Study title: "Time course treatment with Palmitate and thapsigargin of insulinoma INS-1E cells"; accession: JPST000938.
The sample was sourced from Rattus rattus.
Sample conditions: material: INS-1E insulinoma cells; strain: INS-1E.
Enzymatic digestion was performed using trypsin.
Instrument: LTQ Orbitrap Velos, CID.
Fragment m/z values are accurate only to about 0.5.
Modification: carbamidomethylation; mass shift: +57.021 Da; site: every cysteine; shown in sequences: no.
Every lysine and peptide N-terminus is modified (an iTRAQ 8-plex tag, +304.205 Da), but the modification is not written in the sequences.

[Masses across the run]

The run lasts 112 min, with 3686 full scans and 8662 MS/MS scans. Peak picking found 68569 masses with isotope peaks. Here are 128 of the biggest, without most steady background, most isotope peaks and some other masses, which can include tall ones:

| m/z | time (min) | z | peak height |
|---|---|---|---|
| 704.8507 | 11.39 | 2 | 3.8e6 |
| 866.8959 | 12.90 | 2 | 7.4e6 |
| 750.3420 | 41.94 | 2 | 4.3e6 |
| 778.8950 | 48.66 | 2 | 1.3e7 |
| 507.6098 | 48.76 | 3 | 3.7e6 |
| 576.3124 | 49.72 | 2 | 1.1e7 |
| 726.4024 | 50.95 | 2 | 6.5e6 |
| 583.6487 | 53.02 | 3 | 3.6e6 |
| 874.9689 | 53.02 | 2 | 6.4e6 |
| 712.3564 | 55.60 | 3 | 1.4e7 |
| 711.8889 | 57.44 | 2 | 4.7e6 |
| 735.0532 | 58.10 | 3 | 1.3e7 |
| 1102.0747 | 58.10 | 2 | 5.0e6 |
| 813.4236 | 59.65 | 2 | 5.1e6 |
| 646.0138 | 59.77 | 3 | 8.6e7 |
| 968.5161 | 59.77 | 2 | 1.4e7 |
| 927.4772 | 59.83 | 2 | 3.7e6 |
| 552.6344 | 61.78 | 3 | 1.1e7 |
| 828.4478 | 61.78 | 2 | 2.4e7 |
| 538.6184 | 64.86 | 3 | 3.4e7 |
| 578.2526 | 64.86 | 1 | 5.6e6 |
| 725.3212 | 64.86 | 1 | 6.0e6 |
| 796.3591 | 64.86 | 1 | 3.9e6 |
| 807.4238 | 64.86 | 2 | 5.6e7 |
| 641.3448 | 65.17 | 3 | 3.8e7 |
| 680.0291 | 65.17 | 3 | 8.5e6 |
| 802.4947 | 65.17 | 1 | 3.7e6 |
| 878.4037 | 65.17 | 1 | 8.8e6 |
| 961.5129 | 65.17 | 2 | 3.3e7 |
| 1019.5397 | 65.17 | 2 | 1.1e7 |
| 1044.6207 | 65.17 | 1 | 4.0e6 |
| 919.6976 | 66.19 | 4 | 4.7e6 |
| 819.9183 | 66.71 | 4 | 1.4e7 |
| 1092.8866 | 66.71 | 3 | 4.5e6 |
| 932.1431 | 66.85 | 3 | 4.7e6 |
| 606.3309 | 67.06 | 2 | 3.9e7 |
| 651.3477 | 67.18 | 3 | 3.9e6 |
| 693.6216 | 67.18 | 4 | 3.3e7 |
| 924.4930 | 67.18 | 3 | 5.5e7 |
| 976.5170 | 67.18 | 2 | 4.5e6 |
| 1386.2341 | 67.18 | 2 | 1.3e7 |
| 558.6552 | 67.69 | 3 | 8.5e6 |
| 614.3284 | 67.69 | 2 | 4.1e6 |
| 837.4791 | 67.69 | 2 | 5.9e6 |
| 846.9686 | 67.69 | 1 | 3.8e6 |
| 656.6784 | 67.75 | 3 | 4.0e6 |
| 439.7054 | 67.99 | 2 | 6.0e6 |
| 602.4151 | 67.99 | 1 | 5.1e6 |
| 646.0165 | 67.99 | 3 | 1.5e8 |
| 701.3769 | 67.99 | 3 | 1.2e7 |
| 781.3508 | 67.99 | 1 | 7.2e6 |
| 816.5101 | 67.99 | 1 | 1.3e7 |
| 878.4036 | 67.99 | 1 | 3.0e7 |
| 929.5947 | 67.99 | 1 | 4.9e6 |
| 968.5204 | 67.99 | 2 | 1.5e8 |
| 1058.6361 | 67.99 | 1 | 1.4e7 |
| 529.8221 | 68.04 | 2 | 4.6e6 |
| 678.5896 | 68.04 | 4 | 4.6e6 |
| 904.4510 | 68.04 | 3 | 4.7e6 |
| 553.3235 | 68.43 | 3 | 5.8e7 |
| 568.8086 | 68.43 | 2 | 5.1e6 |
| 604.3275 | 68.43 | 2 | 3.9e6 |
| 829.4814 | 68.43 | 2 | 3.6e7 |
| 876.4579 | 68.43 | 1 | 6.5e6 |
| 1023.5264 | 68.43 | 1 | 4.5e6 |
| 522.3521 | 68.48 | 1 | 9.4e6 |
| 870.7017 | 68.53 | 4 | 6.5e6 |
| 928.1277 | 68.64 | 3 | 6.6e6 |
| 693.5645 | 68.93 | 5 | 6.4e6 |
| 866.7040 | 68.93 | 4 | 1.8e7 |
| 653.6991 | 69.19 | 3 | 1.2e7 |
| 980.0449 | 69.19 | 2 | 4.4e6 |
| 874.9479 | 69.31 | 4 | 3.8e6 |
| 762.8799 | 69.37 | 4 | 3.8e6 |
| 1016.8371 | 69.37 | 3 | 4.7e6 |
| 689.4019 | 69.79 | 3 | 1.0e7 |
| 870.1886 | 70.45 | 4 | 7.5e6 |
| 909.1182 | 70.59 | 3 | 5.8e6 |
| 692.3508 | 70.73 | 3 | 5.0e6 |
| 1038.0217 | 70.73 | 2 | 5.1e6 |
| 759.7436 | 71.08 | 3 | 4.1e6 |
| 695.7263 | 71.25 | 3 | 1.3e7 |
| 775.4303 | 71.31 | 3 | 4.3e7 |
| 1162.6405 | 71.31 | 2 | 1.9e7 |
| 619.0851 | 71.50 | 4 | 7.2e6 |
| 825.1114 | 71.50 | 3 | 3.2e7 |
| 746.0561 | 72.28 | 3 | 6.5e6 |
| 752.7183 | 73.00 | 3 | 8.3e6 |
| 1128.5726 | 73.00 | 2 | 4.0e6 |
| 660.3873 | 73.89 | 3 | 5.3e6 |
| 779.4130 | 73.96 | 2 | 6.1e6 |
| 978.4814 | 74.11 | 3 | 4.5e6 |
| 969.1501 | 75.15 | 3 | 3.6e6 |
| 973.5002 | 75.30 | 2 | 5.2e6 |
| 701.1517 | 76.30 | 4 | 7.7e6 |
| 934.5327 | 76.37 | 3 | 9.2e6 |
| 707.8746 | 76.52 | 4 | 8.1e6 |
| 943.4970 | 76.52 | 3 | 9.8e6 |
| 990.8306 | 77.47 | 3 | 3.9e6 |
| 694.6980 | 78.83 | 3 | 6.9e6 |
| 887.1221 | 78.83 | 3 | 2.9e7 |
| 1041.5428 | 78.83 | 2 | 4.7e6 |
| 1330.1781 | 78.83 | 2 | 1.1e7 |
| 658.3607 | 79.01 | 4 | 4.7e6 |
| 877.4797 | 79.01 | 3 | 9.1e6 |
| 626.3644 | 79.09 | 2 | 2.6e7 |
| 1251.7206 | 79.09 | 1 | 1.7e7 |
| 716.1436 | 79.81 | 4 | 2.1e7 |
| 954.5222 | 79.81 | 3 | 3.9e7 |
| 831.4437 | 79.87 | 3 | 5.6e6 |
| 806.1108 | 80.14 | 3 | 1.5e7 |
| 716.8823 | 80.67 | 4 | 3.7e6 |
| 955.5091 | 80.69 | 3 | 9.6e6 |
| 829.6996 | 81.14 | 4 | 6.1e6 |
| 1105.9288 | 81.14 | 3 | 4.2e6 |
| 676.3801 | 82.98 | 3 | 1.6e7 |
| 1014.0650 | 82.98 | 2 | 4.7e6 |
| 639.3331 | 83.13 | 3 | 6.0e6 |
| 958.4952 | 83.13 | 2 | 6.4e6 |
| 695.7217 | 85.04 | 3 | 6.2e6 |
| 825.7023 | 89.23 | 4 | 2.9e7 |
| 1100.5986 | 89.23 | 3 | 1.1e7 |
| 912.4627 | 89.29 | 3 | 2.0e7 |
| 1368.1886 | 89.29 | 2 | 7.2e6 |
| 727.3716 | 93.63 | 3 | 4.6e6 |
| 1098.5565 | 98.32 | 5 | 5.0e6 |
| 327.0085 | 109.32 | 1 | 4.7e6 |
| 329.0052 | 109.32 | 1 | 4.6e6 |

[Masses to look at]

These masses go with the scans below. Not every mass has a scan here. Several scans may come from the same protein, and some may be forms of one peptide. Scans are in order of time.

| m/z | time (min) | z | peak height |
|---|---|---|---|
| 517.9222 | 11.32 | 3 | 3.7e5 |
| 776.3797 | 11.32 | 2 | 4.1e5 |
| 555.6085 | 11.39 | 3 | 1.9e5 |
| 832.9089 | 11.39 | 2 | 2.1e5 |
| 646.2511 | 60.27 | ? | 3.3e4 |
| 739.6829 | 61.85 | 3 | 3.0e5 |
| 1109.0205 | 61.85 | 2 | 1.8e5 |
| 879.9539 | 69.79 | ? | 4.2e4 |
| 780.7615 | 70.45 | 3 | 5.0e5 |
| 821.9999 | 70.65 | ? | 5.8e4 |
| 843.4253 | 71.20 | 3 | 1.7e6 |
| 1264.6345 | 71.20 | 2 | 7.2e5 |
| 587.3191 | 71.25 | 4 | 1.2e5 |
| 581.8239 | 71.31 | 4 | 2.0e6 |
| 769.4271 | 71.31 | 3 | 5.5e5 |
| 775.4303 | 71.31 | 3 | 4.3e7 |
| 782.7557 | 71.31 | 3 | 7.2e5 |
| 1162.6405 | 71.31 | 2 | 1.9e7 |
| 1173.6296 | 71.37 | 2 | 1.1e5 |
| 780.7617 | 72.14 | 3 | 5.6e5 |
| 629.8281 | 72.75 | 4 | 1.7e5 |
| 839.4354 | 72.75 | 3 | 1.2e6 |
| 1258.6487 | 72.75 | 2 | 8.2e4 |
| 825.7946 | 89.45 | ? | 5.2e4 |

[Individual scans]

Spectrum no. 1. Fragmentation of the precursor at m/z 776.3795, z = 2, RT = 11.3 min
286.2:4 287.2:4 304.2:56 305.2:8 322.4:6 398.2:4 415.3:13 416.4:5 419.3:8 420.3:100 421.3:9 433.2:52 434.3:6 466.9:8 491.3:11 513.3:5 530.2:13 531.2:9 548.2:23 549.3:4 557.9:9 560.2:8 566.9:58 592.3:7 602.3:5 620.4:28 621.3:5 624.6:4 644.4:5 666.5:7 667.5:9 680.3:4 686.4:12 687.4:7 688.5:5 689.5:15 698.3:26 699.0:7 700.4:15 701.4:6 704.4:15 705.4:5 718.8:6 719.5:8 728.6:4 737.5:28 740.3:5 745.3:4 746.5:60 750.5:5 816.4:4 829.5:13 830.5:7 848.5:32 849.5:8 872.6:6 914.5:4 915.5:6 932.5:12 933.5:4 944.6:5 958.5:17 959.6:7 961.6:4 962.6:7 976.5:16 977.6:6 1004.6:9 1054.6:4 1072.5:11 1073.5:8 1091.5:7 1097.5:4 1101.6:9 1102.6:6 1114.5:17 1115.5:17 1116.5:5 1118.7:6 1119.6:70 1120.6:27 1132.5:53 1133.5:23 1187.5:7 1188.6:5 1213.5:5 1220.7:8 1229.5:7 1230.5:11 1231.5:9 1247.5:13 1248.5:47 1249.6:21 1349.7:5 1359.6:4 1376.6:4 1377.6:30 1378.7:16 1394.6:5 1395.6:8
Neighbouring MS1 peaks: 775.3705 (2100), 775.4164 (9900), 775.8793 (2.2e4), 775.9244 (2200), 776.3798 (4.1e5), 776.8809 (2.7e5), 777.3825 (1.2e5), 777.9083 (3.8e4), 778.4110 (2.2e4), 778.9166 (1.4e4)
What each peak is: y2-H2O at 286.2, y2 at 304.2, y3-H2O at 415.3, y3-H2O M+1 at 416.4, b1 at 420.3, b1 M+1 at 421.3, y3 at 433.2, y3 M+1 at 434.3, y7++ at 466.9, b2 at 491.3, y4-H2O at 530.2, y4 at 548.2, y4 M+1 at 549.3, y9-H2O++ at 557.9, y9++ at 566.9, a3 at 592.3, b3-H2O at 602.3, b3 at 620.4, b3 M+1 at 621.3, y5-H2O at 686.4, b9++ at 689.5, y5 at 704.4, y5 M+1 at 705.4, b4 at 719.5, y6-NH3 at 816.4, b5 at 848.5, b5 M+1 at 849.5, y7-H2O at 914.5, y7-NH3 at 915.5, y7 at 932.5, y7 M+1 at 933.5, b6 at 1004.6, b7-H2O at 1101.6, y9-H2O at 1114.5, y9-NH3 at 1115.5, y9-NH3 M+1 at 1116.5, b7 at 1119.6, b7 M+1 at 1120.6, y9 at 1132.5, y9 M+1 at 1133.5, a8 at 1220.7, b8-H2O at 1230.5, b8-H2O M+1 at 1231.5, b8 at 1248.5, b8 M+1 at 1249.6, a9 at 1349.7, b9-H2O at 1359.6, b9 at 1377.6, b9 M+1 at 1378.7
Matches: {"DAEVERDEER": "99%"}

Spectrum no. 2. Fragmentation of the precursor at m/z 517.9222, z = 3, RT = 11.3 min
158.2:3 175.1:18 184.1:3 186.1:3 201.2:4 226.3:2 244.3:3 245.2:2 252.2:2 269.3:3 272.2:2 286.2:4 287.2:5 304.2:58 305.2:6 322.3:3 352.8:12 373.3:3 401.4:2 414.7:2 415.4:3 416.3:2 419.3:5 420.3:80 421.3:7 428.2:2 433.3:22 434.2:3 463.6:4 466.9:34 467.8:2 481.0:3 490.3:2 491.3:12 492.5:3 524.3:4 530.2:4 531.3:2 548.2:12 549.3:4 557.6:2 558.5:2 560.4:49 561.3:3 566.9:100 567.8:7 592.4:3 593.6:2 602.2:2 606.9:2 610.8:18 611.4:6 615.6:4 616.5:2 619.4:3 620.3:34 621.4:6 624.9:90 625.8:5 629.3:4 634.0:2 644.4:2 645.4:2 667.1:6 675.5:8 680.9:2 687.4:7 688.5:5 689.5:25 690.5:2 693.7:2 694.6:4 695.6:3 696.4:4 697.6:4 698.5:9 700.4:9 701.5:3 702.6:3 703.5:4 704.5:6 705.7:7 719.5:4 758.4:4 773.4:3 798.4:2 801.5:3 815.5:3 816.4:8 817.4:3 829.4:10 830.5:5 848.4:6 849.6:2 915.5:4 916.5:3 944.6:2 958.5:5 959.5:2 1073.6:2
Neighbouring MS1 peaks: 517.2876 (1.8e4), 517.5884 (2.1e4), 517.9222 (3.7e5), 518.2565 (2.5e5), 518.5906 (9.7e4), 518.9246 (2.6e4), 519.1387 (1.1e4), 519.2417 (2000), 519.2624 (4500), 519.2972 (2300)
Same neutral mass as scan 1, in a different charge state and at about the same time. Recurring here: scan 1's b4, b5, b9++, y2, y3, y4, y7++ and y9++.
What each peak is: y1 at 175.1, y2 at 304.2, y5++ at 352.8, b1 at 420.3, b1 M+1 at 421.3, y3 at 433.3, y3 M+1 at 434.2, y7++ at 466.9, b2 at 491.3, b2 M+1 at 492.5, y4 at 548.2, y4 M+1 at 549.3, b7++ at 560.4, y9++ at 566.9, a3 at 592.4, b3 at 620.3, b3 M+1 at 621.4, b8++ at 624.9, b9++ at 689.5, b4 at 719.5, y6-NH3 at 816.4, y6-NH3 M+1 at 817.4, b5 at 848.4, b5 M+1 at 849.6
Matches: {"DAEVERDEER": "99%"}

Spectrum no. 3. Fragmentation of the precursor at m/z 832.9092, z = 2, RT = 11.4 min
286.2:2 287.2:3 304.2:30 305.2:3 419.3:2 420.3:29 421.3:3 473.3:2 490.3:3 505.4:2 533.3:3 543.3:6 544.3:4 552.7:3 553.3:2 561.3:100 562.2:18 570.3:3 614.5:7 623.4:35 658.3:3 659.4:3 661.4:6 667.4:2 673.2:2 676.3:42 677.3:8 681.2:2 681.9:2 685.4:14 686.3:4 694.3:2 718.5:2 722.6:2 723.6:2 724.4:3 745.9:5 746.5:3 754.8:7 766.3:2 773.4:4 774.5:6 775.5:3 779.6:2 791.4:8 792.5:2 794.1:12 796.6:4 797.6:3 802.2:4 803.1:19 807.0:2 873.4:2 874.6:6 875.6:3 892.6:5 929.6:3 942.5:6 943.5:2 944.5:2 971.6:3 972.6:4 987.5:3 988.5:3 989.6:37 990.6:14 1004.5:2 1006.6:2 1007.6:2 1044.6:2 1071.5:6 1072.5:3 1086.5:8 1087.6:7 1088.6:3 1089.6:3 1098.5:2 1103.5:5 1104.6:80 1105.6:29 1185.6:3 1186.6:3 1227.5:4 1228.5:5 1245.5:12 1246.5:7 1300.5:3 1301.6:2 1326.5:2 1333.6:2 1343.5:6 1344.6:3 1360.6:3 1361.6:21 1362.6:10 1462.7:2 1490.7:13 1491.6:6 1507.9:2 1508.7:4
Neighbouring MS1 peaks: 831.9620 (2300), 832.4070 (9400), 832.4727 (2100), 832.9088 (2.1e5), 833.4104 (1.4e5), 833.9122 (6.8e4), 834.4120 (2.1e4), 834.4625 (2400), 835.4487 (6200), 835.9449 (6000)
What each peak is: y2-H2O at 286.2, y2-NH3 at 287.2, y2 at 304.2, b1 at 420.3, b1 M+1 at 421.3, y4-NH3 at 473.3, y4 at 490.3, a2 at 505.4, b2 at 533.3, y5-H2O at 543.3, y5 at 561.3, y5 M+1 at 562.2, y11++ at 623.4, y6-H2O at 658.3, b3 at 661.4, y6 at 676.3, y6 M+1 at 677.3, b4 at 718.5, y7-H2O at 773.4, y7 at 791.4, y7 M+1 at 792.5, b5 at 874.6, b5 M+1 at 875.6, b6-H2O at 971.6, b6-NH3 at 972.6, y9-NH3 at 987.5, b6 at 989.6, b6 M+1 at 990.6, y9 at 1004.5, b7-H2O at 1086.5, b7 at 1104.6, b7 M+1 at 1105.6, y11-H2O at 1227.5, y11 at 1245.5, y11 M+1 at 1246.5, b10 at 1361.6, b10 M+1 at 1362.6, b11 at 1490.7, b11 M+1 at 1491.6
Matches: {"DLQGRDDAGEER": "99%"}

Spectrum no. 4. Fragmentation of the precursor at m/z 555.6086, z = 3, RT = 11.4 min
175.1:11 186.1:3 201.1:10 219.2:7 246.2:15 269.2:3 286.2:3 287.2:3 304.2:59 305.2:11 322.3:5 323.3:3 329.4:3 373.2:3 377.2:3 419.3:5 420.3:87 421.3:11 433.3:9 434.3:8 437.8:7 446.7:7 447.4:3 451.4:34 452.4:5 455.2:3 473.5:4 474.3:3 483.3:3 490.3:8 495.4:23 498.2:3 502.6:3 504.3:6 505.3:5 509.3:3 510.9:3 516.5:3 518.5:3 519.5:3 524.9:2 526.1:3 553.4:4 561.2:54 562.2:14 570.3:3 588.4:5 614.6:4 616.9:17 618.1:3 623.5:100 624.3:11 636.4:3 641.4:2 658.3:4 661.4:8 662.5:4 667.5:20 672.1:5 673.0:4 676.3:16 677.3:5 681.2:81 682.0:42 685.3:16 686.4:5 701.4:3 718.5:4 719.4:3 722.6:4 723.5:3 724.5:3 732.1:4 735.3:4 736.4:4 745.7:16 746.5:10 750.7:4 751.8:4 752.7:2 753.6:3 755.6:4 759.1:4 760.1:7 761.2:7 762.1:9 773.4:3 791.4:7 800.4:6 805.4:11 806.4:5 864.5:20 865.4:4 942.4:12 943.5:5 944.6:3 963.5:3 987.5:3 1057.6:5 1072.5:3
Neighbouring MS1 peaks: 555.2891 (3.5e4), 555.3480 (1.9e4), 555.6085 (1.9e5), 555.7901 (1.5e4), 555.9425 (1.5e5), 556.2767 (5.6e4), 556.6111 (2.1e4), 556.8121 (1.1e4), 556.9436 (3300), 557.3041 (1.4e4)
Same neutral mass as scan 3, at another charge and at about the same time. The peaks in common include that scan's b3, b4, y2, y4, y5, y6, y7 and y11++.
What each peak is: y1 at 175.1, y2-H2O at 286.2, y2-NH3 at 287.2, y2 at 304.2, b1 at 420.3, b1 M+1 at 421.3, y3 at 433.3, y4 at 490.3, b6++ at 495.4, y5 at 561.2, y5 M+1 at 562.2, b9++ at 616.9, y11++ at 623.5, b3 at 661.4, b3 M+1 at 662.5, y6 at 676.3, y6 M+1 at 677.3, b10++ at 681.2, b4-NH3 at 701.4, b4 at 718.5, b4 M+1 at 719.4, b11++ at 745.7, y7 at 791.4
Matches: {"DLQGRDDAGEER": "99%"}

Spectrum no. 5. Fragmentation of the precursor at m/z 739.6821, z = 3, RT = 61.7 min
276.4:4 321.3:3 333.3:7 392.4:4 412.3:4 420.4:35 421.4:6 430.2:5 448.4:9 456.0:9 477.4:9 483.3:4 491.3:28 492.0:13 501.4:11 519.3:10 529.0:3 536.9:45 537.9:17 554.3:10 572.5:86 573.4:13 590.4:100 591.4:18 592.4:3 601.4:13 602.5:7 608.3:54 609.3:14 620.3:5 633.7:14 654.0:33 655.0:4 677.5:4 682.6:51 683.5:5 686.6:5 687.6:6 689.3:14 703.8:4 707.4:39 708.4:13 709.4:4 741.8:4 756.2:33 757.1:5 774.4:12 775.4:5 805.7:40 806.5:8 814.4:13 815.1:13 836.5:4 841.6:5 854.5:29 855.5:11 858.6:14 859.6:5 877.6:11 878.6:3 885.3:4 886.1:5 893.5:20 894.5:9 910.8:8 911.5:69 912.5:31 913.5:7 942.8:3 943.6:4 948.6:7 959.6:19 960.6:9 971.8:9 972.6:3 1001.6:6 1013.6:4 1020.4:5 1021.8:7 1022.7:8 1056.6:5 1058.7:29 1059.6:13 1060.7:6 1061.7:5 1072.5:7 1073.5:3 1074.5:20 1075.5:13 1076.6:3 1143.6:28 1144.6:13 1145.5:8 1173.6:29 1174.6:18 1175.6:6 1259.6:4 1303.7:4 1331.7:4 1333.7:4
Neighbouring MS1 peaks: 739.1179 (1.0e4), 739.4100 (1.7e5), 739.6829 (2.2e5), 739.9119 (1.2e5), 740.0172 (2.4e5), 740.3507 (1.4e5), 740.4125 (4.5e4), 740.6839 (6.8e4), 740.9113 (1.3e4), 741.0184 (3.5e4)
What each peak is: y2 at 276.4, y3 at 333.3, y4 at 448.4, b2 at 477.4, b7++ at 501.4, b8++ at 536.9, b9++ at 572.5, b3 at 590.4, b3 M+1 at 591.4, y5 at 608.3, y5 M+1 at 609.3, b10++ at 654.0, b11++ at 682.6, b4 at 687.6, y12++ or y6-H2O at 689.3, y6 at 707.4, y6 M+1 at 708.4, b12++ at 756.2, b13++ at 805.7, y15++ at 814.4, y7-H2O at 836.5, b6 at 841.6, y7 at 854.5, y7 M+1 at 855.5, y8-H2O at 893.5, y8-H2O M+1 at 894.5, y8 at 911.5, y8 M+1 at 912.5, b16++ at 971.8, b7 at 1001.6, b8 at 1072.5, b8 M+1 at 1073.5, y9 at 1074.5, y9 M+1 at 1075.5, b9 at 1143.6, b9 M+1 at 1144.6
Matches: {"GDIPPGCAAYGFVCDGTR": "99%"}

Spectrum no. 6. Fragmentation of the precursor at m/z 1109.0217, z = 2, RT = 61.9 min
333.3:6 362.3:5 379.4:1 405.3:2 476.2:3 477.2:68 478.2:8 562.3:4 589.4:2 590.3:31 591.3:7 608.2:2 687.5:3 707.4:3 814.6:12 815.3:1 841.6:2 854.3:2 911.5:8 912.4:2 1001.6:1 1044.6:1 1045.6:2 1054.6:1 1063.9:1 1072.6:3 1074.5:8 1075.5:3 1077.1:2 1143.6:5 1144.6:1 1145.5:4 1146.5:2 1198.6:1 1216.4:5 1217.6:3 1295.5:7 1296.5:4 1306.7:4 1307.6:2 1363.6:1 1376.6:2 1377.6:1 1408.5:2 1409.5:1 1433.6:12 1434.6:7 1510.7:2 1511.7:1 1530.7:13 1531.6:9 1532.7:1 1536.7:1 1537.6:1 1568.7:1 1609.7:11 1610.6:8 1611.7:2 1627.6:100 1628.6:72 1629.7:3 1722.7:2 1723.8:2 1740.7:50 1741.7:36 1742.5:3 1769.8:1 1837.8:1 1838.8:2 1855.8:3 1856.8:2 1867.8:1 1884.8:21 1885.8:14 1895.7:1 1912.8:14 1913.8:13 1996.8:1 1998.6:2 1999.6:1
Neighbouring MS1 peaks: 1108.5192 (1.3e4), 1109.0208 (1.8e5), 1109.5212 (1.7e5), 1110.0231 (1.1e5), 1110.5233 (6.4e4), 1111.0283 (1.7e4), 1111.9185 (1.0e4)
Same neutral mass as scan 5, at another charge and at about the same time. The peaks in common include scan 5's b9, y3, y5, y6, y7, y8, y9 and y15++.
What each peak is: y3 at 333.3, b1 at 362.3, b2 at 477.2, b2 M+1 at 478.2, a3 at 562.3, b3 at 590.3, y5 at 608.2, b4 at 687.5, y6 at 707.4, y15++ at 814.6, y7 at 854.3, y8 at 911.5, y8 M+1 at 912.4, b8 at 1072.6, y9 at 1074.5, y9 M+1 at 1075.5, b9 at 1143.6, b9 M+1 at 1144.6, y10 at 1145.5, y10 M+1 at 1146.5, y11 at 1216.4, y11 M+1 at 1217.6, b10 at 1306.7, b10 M+1 at 1307.6, y12 at 1376.6, y12 M+1 at 1377.6, y13 at 1433.6, y13 M+1 at 1434.6, b12 at 1510.7, b12 M+1 at 1511.7, y14 at 1530.7, y14 M+1 at 1531.6, b13 or y15-H2O at 1609.7, y15 at 1627.6, y15 M+1 at 1628.6, y16-H2O at 1722.7, y16 at 1740.7, y16 M+1 at 1741.7, b14 at 1769.8, y17 at 1855.8, y17 M+1 at 1856.8, b15 at 1884.8, b15 M+1 at 1885.8
Matches: {"GDIPPGCAAYGFVCDGTR": "99%"}

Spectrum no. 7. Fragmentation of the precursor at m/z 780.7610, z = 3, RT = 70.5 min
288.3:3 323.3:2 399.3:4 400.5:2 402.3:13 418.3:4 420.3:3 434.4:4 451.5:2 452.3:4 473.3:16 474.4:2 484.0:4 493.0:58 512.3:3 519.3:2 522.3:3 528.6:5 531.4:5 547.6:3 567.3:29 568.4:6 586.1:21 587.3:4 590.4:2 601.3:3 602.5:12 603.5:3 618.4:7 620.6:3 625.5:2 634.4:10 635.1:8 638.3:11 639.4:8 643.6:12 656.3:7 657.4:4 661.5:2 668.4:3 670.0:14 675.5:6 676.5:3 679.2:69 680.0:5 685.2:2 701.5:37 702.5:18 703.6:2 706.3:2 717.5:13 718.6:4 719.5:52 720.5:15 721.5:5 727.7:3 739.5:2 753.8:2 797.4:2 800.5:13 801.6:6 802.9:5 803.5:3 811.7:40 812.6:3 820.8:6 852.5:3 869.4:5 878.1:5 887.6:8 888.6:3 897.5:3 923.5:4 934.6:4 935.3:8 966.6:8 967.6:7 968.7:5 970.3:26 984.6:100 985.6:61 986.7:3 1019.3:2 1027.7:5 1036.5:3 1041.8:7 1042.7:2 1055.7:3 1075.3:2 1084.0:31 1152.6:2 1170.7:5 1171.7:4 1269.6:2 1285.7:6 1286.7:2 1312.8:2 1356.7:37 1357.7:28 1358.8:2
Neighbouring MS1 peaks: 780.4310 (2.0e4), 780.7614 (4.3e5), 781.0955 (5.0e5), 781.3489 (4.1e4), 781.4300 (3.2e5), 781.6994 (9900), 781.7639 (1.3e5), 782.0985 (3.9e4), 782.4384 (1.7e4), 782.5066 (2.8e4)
What each peak is: no assignments
Matches: unassigned

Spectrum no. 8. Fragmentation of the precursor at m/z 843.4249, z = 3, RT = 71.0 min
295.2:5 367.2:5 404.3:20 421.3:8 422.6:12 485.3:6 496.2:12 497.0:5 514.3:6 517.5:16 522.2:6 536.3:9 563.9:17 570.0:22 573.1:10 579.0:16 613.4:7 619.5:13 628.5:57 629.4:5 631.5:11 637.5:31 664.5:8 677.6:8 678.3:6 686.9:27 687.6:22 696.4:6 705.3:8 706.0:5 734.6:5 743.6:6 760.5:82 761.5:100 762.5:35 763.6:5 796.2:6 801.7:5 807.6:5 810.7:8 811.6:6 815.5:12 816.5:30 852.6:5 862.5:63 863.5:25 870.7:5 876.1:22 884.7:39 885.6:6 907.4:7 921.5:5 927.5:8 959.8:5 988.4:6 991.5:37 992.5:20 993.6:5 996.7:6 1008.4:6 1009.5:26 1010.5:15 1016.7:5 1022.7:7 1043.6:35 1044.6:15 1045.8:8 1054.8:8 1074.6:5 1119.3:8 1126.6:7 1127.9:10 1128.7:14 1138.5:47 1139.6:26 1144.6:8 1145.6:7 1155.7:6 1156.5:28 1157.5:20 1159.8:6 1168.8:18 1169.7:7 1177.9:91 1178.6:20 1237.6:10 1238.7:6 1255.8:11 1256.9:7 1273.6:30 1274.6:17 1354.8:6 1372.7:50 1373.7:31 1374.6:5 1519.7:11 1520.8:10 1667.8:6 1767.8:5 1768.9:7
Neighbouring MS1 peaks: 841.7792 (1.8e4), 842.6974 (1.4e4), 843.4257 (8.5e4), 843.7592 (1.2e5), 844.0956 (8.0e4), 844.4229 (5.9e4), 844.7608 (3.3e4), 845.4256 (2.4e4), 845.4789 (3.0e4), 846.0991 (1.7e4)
What each peak is: b1 at 404.3, y3 at 421.3, b2 at 517.5, y4 at 536.3, y9-H2O++ at 570.0, y9++ at 579.0, b3-H2O at 613.4, y10-H2O++ at 619.5, y10++ at 628.5, b3 at 631.5, b9++ at 637.5, y5 at 664.5, b10++ at 686.9, b11++ or b4 at 760.5, y6 at 761.5, y6 M+1 at 762.5, y7 at 862.5, y7 M+1 at 863.5, b13++ or y15++ at 884.7, y8-H2O at 991.5, y8-H2O M+1 at 992.5, y8 at 1009.5, y8 M+1 at 1010.5, b7 at 1043.6, b7 M+1 at 1044.6, b16++ at 1054.8, b8-H2O at 1126.6, b17++ at 1127.9, b8 at 1144.6, b8 M+1 at 1145.6, y9 at 1156.5, y9 M+1 at 1157.5, b18-H2O++ at 1168.8, b18++ at 1177.9, y10 at 1255.8, y10 M+1 at 1256.9, b9 at 1273.6, b9 M+1 at 1274.6, b10-H2O at 1354.8, b10 at 1372.7, b10 M+1 at 1373.7, b11 at 1519.7, b11 M+1 at 1520.8, b13 at 1767.8, y15 at 1768.9
Matches: {"VINEPGETEVFM[Oxidation]TPQDFVR": "99%"}

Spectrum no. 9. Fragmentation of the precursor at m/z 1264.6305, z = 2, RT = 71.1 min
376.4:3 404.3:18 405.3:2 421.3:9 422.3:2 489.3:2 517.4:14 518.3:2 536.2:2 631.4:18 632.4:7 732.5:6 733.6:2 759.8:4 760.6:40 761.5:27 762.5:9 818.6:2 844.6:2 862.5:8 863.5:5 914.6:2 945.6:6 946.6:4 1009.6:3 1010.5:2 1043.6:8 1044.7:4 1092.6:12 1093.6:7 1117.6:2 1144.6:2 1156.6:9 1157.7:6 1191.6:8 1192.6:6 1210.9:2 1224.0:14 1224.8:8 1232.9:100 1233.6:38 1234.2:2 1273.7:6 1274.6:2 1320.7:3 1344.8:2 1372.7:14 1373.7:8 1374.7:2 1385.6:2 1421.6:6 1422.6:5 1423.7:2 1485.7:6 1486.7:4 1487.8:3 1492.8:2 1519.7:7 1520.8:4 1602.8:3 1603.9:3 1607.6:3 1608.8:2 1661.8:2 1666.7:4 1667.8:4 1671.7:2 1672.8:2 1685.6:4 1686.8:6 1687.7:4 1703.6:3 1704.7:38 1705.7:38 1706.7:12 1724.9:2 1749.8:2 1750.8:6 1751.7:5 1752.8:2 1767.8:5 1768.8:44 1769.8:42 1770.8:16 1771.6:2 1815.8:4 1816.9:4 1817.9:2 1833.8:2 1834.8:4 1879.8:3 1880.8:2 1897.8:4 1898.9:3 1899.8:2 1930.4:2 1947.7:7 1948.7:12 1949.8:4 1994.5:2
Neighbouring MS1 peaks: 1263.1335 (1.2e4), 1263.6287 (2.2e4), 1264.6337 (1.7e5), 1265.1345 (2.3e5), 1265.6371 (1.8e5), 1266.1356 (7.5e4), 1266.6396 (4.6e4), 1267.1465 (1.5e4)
The same neutral mass as scan 8, in a different charge state and at about the same time. Recurring here: scan 8's b9, b10, b13, y3, y7, y8, y9 and y15.
What each peak is: a1 at 376.4, b1 at 404.3, b1 M+1 at 405.3, y3 at 421.3, y3 M+1 at 422.3, b2 at 517.4, b3 at 631.4, b3 M+1 at 632.4, a4 at 732.5, b4 at 760.6, y7 at 862.5, y7 M+1 at 863.5, b6 at 914.6, y8 at 1009.6, y8 M+1 at 1010.5, b7 at 1043.6, b7 M+1 at 1044.7, b8 at 1144.6, y9 at 1156.6, y9 M+1 at 1157.7, b9 at 1273.7, b9 M+1 at 1274.6, b10 at 1372.7, b10 M+1 at 1373.7, y12 at 1485.7, y12 M+1 at 1486.7, b12 at 1666.7, b12 M+1 at 1667.8, b13 at 1767.8, y15 at 1768.8, y15 M+1 at 1769.8, y16-H2O at 1879.8
Matches: {"VINEPGETEVFM[Oxidation]TPQDFVR": "99%"}

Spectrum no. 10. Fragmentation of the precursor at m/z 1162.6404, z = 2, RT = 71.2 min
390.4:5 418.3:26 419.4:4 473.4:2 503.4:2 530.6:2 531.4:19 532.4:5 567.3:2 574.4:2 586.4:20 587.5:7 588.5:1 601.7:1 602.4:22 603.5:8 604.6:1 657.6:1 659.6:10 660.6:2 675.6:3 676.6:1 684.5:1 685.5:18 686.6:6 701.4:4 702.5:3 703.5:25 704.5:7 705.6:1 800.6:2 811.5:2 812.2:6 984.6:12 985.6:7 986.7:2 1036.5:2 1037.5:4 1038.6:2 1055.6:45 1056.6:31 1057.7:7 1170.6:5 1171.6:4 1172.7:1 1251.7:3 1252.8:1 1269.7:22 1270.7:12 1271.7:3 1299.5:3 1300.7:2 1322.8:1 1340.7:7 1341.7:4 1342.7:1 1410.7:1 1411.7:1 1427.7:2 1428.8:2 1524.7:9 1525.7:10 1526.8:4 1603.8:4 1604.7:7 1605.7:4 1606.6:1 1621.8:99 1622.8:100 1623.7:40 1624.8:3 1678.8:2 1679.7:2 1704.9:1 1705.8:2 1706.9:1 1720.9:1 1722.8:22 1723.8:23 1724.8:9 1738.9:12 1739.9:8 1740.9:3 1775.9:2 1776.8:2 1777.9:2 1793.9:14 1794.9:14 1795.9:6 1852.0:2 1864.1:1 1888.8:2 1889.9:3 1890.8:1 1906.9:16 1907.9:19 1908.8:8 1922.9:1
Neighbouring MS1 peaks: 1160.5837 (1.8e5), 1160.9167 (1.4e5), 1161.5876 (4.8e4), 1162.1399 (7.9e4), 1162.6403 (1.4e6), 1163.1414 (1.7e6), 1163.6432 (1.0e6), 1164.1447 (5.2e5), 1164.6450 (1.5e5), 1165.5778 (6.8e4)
What each peak is: a1 at 390.4, b1 at 418.3, b1 M+1 at 419.4, a2 at 503.4, b2 at 531.4, b2 M+1 at 532.4, y5 at 586.4, y5 M+1 at 587.5, b3 at 602.4, b3 M+1 at 603.5, a4 at 675.6, b4-H2O at 685.5, b4-H2O M+1 at 686.6, y6 at 701.4, b4 at 703.5, b4 M+1 at 704.5, y15++ at 811.5, y9 at 984.6, y9 M+1 at 985.6, y10-H2O at 1037.5, y10 at 1055.6, y10 M+1 at 1056.6, y11 at 1170.6, y11 M+1 at 1171.6, b9-H2O at 1251.7, b9-H2O M+1 at 1252.8, b9 at 1269.7, b9 M+1 at 1270.7, y12 at 1299.5, y12 M+1 at 1300.7, b10-H2O at 1322.8, b10 at 1340.7, b10 M+1 at 1341.7, y14 at 1524.7, y14 M+1 at 1525.7, y15-H2O at 1603.8, y15-NH3 at 1604.7, y15-NH3 M+1 at 1605.7, y15 at 1621.8, y15 M+1 at 1622.8, y16 at 1722.8, y16 M+1 at 1723.8, b14 at 1738.9, b14 M+1 at 1739.9, y17 at 1793.9, y17 M+1 at 1794.9, b15 at 1852.0, y18-NH3 at 1889.9, y18-NH3 M+1 at 1890.8, y18 at 1906.9, y18 M+1 at 1907.9
Matches: {"ILATPPQEDAPSVDIANIR": "99%"}

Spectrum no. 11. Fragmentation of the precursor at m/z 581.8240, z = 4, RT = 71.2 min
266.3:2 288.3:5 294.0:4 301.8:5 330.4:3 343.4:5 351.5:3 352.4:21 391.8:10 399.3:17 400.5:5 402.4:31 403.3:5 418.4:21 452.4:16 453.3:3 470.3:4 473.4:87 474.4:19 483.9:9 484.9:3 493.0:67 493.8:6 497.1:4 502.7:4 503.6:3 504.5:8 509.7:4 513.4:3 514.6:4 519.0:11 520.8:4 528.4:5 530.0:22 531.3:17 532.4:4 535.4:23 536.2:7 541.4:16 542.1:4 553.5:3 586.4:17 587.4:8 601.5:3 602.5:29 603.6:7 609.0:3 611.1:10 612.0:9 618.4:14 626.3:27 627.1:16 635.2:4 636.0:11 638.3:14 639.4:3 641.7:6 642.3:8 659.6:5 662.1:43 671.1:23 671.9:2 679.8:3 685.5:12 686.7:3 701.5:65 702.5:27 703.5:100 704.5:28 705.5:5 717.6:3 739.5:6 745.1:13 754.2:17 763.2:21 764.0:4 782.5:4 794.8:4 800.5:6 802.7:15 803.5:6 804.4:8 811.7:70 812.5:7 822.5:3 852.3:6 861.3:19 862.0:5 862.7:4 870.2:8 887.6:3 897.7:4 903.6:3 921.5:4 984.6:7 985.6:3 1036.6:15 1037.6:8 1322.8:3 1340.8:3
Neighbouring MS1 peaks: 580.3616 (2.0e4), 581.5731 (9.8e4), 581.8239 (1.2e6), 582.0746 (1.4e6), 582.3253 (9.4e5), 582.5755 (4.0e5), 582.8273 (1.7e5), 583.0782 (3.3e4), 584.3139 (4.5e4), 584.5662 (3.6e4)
The same neutral mass as scan 10, in a different charge state and at about the same time. Shared peaks include that scan's b2, b3, b4, b10, y5, y6, y9 and y15++.
What each peak is: y2 at 288.3, b4++ at 352.4, y3 at 402.4, y3 M+1 at 403.3, b1 at 418.4, y4 at 473.4, y4 M+1 at 474.4, y9-H2O++ at 483.9, y9++ at 493.0, y10++ at 528.4, b2 at 531.3, b2 M+1 at 532.4, y5 at 586.4, y5 M+1 at 587.4, b3 at 602.5, b3 M+1 at 603.6, b9-H2O++ at 626.3, b10-H2O++ at 662.1, b10++ at 671.1, b4-H2O at 685.5, b4-H2O M+1 at 686.7, y6 at 701.5, y6 M+1 at 702.5, b4 at 703.5, b4 M+1 at 704.5, b12-H2O++ or y14-H2O++ at 754.2, y14++ or b12++ at 763.2, y15++ at 811.7, y16++ at 862.0, b14++ at 870.2, y8 at 887.6, y9 at 984.6, y9 M+1 at 985.6, b10-H2O at 1322.8, b10 at 1340.8
Matches: {"ILATPPQEDAPSVDIANIR": "99%"}

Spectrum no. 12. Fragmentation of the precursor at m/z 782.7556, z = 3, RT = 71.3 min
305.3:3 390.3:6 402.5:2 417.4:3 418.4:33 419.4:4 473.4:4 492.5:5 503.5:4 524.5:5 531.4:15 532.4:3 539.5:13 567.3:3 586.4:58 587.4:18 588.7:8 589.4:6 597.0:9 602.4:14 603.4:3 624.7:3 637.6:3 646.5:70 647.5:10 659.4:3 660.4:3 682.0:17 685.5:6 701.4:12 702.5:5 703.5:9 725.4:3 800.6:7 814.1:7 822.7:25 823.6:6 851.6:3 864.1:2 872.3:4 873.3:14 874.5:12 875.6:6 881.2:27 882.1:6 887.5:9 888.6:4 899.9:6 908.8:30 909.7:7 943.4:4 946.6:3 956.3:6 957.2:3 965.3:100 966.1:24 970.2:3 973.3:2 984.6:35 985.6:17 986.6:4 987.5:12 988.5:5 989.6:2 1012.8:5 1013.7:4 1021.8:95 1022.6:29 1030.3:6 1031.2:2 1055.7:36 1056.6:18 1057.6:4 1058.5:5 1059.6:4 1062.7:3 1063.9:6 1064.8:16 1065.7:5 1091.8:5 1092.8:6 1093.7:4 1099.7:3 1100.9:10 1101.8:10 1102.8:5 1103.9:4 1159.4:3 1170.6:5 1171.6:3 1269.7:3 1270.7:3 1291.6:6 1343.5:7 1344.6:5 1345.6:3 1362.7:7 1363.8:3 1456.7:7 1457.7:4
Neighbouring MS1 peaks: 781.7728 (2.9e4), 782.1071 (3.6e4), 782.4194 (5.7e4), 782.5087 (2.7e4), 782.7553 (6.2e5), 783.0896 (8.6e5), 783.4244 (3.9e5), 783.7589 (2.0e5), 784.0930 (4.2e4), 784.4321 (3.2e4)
Relative to scan 11, this peptide measures about 21.98 Da heavier. The peaks in common include scan 11's b2, b3, b4, y4, y5, y6, y8 and y9. Moved by the same mass, divided by the ion's charge: that scan's b10 to 1362.7, b10++ to 682.0, b14++ to 881.2, y15++ to 822.7, y16++ to 873.3.
What each peak is: b1 at 418.4, b1 M+1 at 419.4, y4 at 473.4, b2 at 531.4, b2 M+1 at 532.4, y5 at 586.4, y5 M+1 at 587.4, b3 at 602.4, b3 M+1 at 603.4, b9++ at 646.5, b10++ at 682.0, b4-H2O at 685.5, y6 at 701.4, y6 M+1 at 702.5, b4 at 703.5, y13++ at 725.4, y15++ at 822.7, y16++ at 873.3, b14++ at 881.2, y8 at 887.5, y8 M+1 at 888.6, y17++ at 908.8, y18++ at 965.3, y9 at 984.6, y9 M+1 at 985.6, y10 at 1055.7, y10 M+1 at 1056.6, y11 at 1170.6, y11 M+1 at 1171.6, b10 at 1362.7, b10 M+1 at 1363.8
Matches: {"ILATPPQEDAPSVDIANIR with a sodium ion in place of a proton (+21.982 Da) (unlocalised)": "90%"}

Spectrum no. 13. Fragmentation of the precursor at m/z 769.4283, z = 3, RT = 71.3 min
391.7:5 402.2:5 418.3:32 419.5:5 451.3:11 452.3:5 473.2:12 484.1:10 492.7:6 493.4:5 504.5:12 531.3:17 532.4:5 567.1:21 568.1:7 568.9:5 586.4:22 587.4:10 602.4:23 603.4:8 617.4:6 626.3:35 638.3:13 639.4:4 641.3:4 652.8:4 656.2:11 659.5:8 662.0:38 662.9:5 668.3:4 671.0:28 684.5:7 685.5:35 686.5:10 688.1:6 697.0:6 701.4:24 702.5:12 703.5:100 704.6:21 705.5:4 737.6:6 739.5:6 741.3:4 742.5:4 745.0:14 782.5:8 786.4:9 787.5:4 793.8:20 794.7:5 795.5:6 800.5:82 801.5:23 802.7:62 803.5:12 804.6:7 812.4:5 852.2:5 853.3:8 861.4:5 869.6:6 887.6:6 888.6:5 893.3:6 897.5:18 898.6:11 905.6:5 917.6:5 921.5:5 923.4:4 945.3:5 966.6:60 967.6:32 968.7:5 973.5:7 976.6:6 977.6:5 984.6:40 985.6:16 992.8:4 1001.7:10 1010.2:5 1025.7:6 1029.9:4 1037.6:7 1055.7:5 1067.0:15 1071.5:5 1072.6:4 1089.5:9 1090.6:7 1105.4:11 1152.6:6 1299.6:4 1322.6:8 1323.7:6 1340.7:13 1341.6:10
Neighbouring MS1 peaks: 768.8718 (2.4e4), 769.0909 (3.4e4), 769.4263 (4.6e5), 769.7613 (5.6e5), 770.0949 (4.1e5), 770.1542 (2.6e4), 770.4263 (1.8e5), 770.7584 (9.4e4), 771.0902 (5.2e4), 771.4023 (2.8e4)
What each peak is: no assignments
Matches: unidentified

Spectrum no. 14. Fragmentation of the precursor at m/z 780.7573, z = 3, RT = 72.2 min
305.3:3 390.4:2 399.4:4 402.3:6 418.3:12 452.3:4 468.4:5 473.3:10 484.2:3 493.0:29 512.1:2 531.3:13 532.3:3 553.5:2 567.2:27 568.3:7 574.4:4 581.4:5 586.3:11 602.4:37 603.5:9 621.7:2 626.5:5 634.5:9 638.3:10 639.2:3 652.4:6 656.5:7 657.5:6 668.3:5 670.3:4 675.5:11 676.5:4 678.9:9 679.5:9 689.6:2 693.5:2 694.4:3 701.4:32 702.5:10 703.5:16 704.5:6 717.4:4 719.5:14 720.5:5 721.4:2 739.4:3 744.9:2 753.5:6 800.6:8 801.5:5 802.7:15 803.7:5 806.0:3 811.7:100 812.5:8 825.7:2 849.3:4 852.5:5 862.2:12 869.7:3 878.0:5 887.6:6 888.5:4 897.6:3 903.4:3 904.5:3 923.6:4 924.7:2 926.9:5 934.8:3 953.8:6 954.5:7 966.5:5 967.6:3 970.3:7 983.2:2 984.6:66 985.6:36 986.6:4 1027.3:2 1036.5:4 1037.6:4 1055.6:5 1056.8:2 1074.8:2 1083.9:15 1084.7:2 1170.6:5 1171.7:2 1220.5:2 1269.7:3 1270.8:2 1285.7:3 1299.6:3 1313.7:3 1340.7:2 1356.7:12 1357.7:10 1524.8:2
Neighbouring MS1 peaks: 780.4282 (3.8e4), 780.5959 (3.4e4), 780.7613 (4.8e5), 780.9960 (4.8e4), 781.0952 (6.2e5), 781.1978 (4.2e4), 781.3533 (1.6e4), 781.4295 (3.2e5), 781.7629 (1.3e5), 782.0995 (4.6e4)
What each peak is: no assignments
Matches: not identified

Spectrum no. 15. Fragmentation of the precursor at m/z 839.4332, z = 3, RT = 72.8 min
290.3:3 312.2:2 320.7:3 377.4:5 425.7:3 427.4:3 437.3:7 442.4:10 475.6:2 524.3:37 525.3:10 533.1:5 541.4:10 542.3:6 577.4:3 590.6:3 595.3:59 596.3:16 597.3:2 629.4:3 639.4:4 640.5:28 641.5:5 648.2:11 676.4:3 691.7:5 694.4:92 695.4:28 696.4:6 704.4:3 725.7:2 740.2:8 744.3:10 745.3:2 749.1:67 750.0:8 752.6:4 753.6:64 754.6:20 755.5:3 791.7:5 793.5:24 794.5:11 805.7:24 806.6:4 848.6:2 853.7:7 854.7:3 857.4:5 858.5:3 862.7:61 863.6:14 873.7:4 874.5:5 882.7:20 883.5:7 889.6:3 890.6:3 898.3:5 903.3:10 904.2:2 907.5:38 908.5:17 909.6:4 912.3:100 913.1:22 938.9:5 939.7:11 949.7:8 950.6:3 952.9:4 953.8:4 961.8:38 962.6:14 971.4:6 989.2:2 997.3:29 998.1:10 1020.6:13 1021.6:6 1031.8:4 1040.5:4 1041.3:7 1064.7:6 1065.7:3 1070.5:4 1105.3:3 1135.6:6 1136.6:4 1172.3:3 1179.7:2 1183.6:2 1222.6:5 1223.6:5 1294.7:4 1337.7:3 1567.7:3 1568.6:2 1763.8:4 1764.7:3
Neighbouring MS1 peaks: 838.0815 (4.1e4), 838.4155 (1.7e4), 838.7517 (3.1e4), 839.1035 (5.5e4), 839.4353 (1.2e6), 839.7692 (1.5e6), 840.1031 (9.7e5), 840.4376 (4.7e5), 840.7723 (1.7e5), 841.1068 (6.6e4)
What each peak is: y2 at 290.3, b3++ at 320.7, b4++ at 377.4, y3 at 437.3, b1 at 442.4, y4 at 524.3, y4 M+1 at 525.3, b2 at 541.4, y5-H2O at 577.4, y5 at 595.3, y5 M+1 at 596.3, b3 at 640.5, b3 M+1 at 641.5, b9++ at 648.2, y6-H2O at 676.4, y6 at 694.4, y6 M+1 at 695.4, b11++ at 749.1, b4 at 753.6, b4 M+1 at 754.6, y7 at 793.5, y7 M+1 at 794.5, b12++ at 805.7, b13++ at 862.7, y16++ at 882.7, y8-H2O at 889.6, b14-H2O++ or b14-NH3++ at 903.3, y8 at 907.5, y8 M+1 at 908.5, b14++ at 912.3, b6 at 949.7, b6 M+1 at 950.6, b15++ at 961.8, b16++ at 997.3, y9 at 1020.6, y9 M+1 at 1021.6, b7 at 1064.7, b7 M+1 at 1065.7, y10 at 1135.6, y10 M+1 at 1136.6, b8 at 1179.7, y11 at 1222.6, y11 M+1 at 1223.6, b9 at 1294.7, y12 at 1337.7, y14 at 1567.7, y14 M+1 at 1568.6, y16 at 1763.8, y16 M+1 at 1764.7
Matches: {"HVVLPVDDDSDLNVVASFDR": "99%"}

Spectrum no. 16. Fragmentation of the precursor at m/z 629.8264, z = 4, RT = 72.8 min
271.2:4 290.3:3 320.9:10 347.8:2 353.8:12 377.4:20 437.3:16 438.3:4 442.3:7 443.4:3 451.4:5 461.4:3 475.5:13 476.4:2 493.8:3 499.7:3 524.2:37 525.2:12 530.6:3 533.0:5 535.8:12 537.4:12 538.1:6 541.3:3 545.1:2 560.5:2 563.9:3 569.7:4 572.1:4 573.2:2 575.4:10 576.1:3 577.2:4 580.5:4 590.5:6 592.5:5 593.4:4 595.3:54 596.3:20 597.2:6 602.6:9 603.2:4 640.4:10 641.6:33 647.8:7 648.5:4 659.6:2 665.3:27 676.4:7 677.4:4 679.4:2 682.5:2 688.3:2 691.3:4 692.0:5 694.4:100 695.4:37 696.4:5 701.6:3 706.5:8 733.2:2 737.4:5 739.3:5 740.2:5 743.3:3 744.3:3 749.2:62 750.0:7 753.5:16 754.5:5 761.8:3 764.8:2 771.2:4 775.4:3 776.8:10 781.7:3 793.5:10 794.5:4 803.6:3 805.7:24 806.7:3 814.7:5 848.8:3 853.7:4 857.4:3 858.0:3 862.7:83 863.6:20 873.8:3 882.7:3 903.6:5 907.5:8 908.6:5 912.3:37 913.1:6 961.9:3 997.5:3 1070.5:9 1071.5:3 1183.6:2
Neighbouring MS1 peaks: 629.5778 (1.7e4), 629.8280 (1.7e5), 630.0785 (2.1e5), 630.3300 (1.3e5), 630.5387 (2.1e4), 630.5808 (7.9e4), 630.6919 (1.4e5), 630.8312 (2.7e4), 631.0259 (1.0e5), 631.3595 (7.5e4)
The same neutral mass as scan 15, in a different charge state and at about the same time. Shared peaks include that scan's b13++, b14++, y3, y4, y5, y6, y7 and y8.
What each peak is: b3++ at 320.9, b4++ at 377.4, y3 at 437.3, y3 M+1 at 438.3, b1 at 442.3, b1 M+1 at 443.4, b6++ at 475.5, y4 at 524.2, y4 M+1 at 525.2, b2 at 541.3, y5 at 595.3, y5 M+1 at 596.3, b3 at 640.4, y6-H2O at 676.4, y6 at 694.4, y6 M+1 at 695.4, b11++ at 749.2, b4 at 753.5, b4 M+1 at 754.5, y7 at 793.5, y7 M+1 at 794.5, b12++ at 805.7, b13++ at 862.7, y8 at 907.5, y8 M+1 at 908.6, b14++ at 912.3
Matches: {"HVVLPVDDDSDLNVVASFDR": "99%"}

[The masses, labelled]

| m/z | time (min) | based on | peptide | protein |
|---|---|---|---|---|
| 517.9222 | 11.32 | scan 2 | DAEVERDEER | Myh14 |
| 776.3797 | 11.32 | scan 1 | DAEVERDEER | Myh14 |
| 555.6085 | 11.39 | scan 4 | DLQGRDDAGEER | Myh14 |
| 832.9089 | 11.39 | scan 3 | DLQGRDDAGEER | Myh14 |
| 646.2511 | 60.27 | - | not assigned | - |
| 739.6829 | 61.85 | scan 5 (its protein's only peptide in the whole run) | GDIPPGCAAYGFVCDGTR | Hcfc1 (rests on one peptide) |
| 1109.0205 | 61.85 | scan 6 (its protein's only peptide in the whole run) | GDIPPGCAAYGFVCDGTR | Hcfc1 (rests on one peptide) |
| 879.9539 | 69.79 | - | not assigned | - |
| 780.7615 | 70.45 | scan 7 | not assigned | - |
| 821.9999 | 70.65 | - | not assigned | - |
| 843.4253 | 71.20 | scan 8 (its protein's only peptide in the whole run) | VINEPGETEVFM[Oxidation]TPQDFVR | Micu1 (rests on one peptide) |
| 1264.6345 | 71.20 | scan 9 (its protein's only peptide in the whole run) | VINEPGETEVFM[Oxidation]TPQDFVR | Micu1 (rests on one peptide) |
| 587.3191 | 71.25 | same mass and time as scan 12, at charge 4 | ILATPPQEDAPSVDIANIR, carrying a sodium ion in place of a proton (+21.982 Da) at an undetermined site | Tkt |
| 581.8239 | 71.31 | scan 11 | ILATPPQEDAPSVDIANIR | Tkt |
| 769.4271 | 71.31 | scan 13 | not assigned | - |
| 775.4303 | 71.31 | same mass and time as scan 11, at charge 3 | ILATPPQEDAPSVDIANIR | Tkt |
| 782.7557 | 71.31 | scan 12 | ILATPPQEDAPSVDIANIR, carrying a sodium ion in place of a proton (+21.982 Da) at an undetermined site | Tkt |
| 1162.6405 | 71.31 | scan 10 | ILATPPQEDAPSVDIANIR | Tkt |
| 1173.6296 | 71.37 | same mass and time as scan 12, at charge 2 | ILATPPQEDAPSVDIANIR + a sodium ion in place of a proton (+21.982 Da) (site open) | Tkt |
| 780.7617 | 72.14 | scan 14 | not assigned | - |
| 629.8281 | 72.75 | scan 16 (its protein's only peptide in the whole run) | HVVLPVDDDSDLNVVASFDR | Rbbp5 (rests on one peptide) |
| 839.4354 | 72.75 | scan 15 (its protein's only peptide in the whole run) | HVVLPVDDDSDLNVVASFDR | Rbbp5 (rests on one peptide) |
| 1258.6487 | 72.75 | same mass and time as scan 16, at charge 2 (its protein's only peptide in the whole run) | HVVLPVDDDSDLNVVASFDR | Rbbp5 (rests on one peptide) |
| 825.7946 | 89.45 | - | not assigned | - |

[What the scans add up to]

- Scans 1, 2, 3 and 4: 2 peptides of Myosin heavy chain 14 (Myh14, A0A8I6A9A3, Rattus norvegicus). These scans cover residues 1641-1652 and 1662-1671 of its 2041 residues.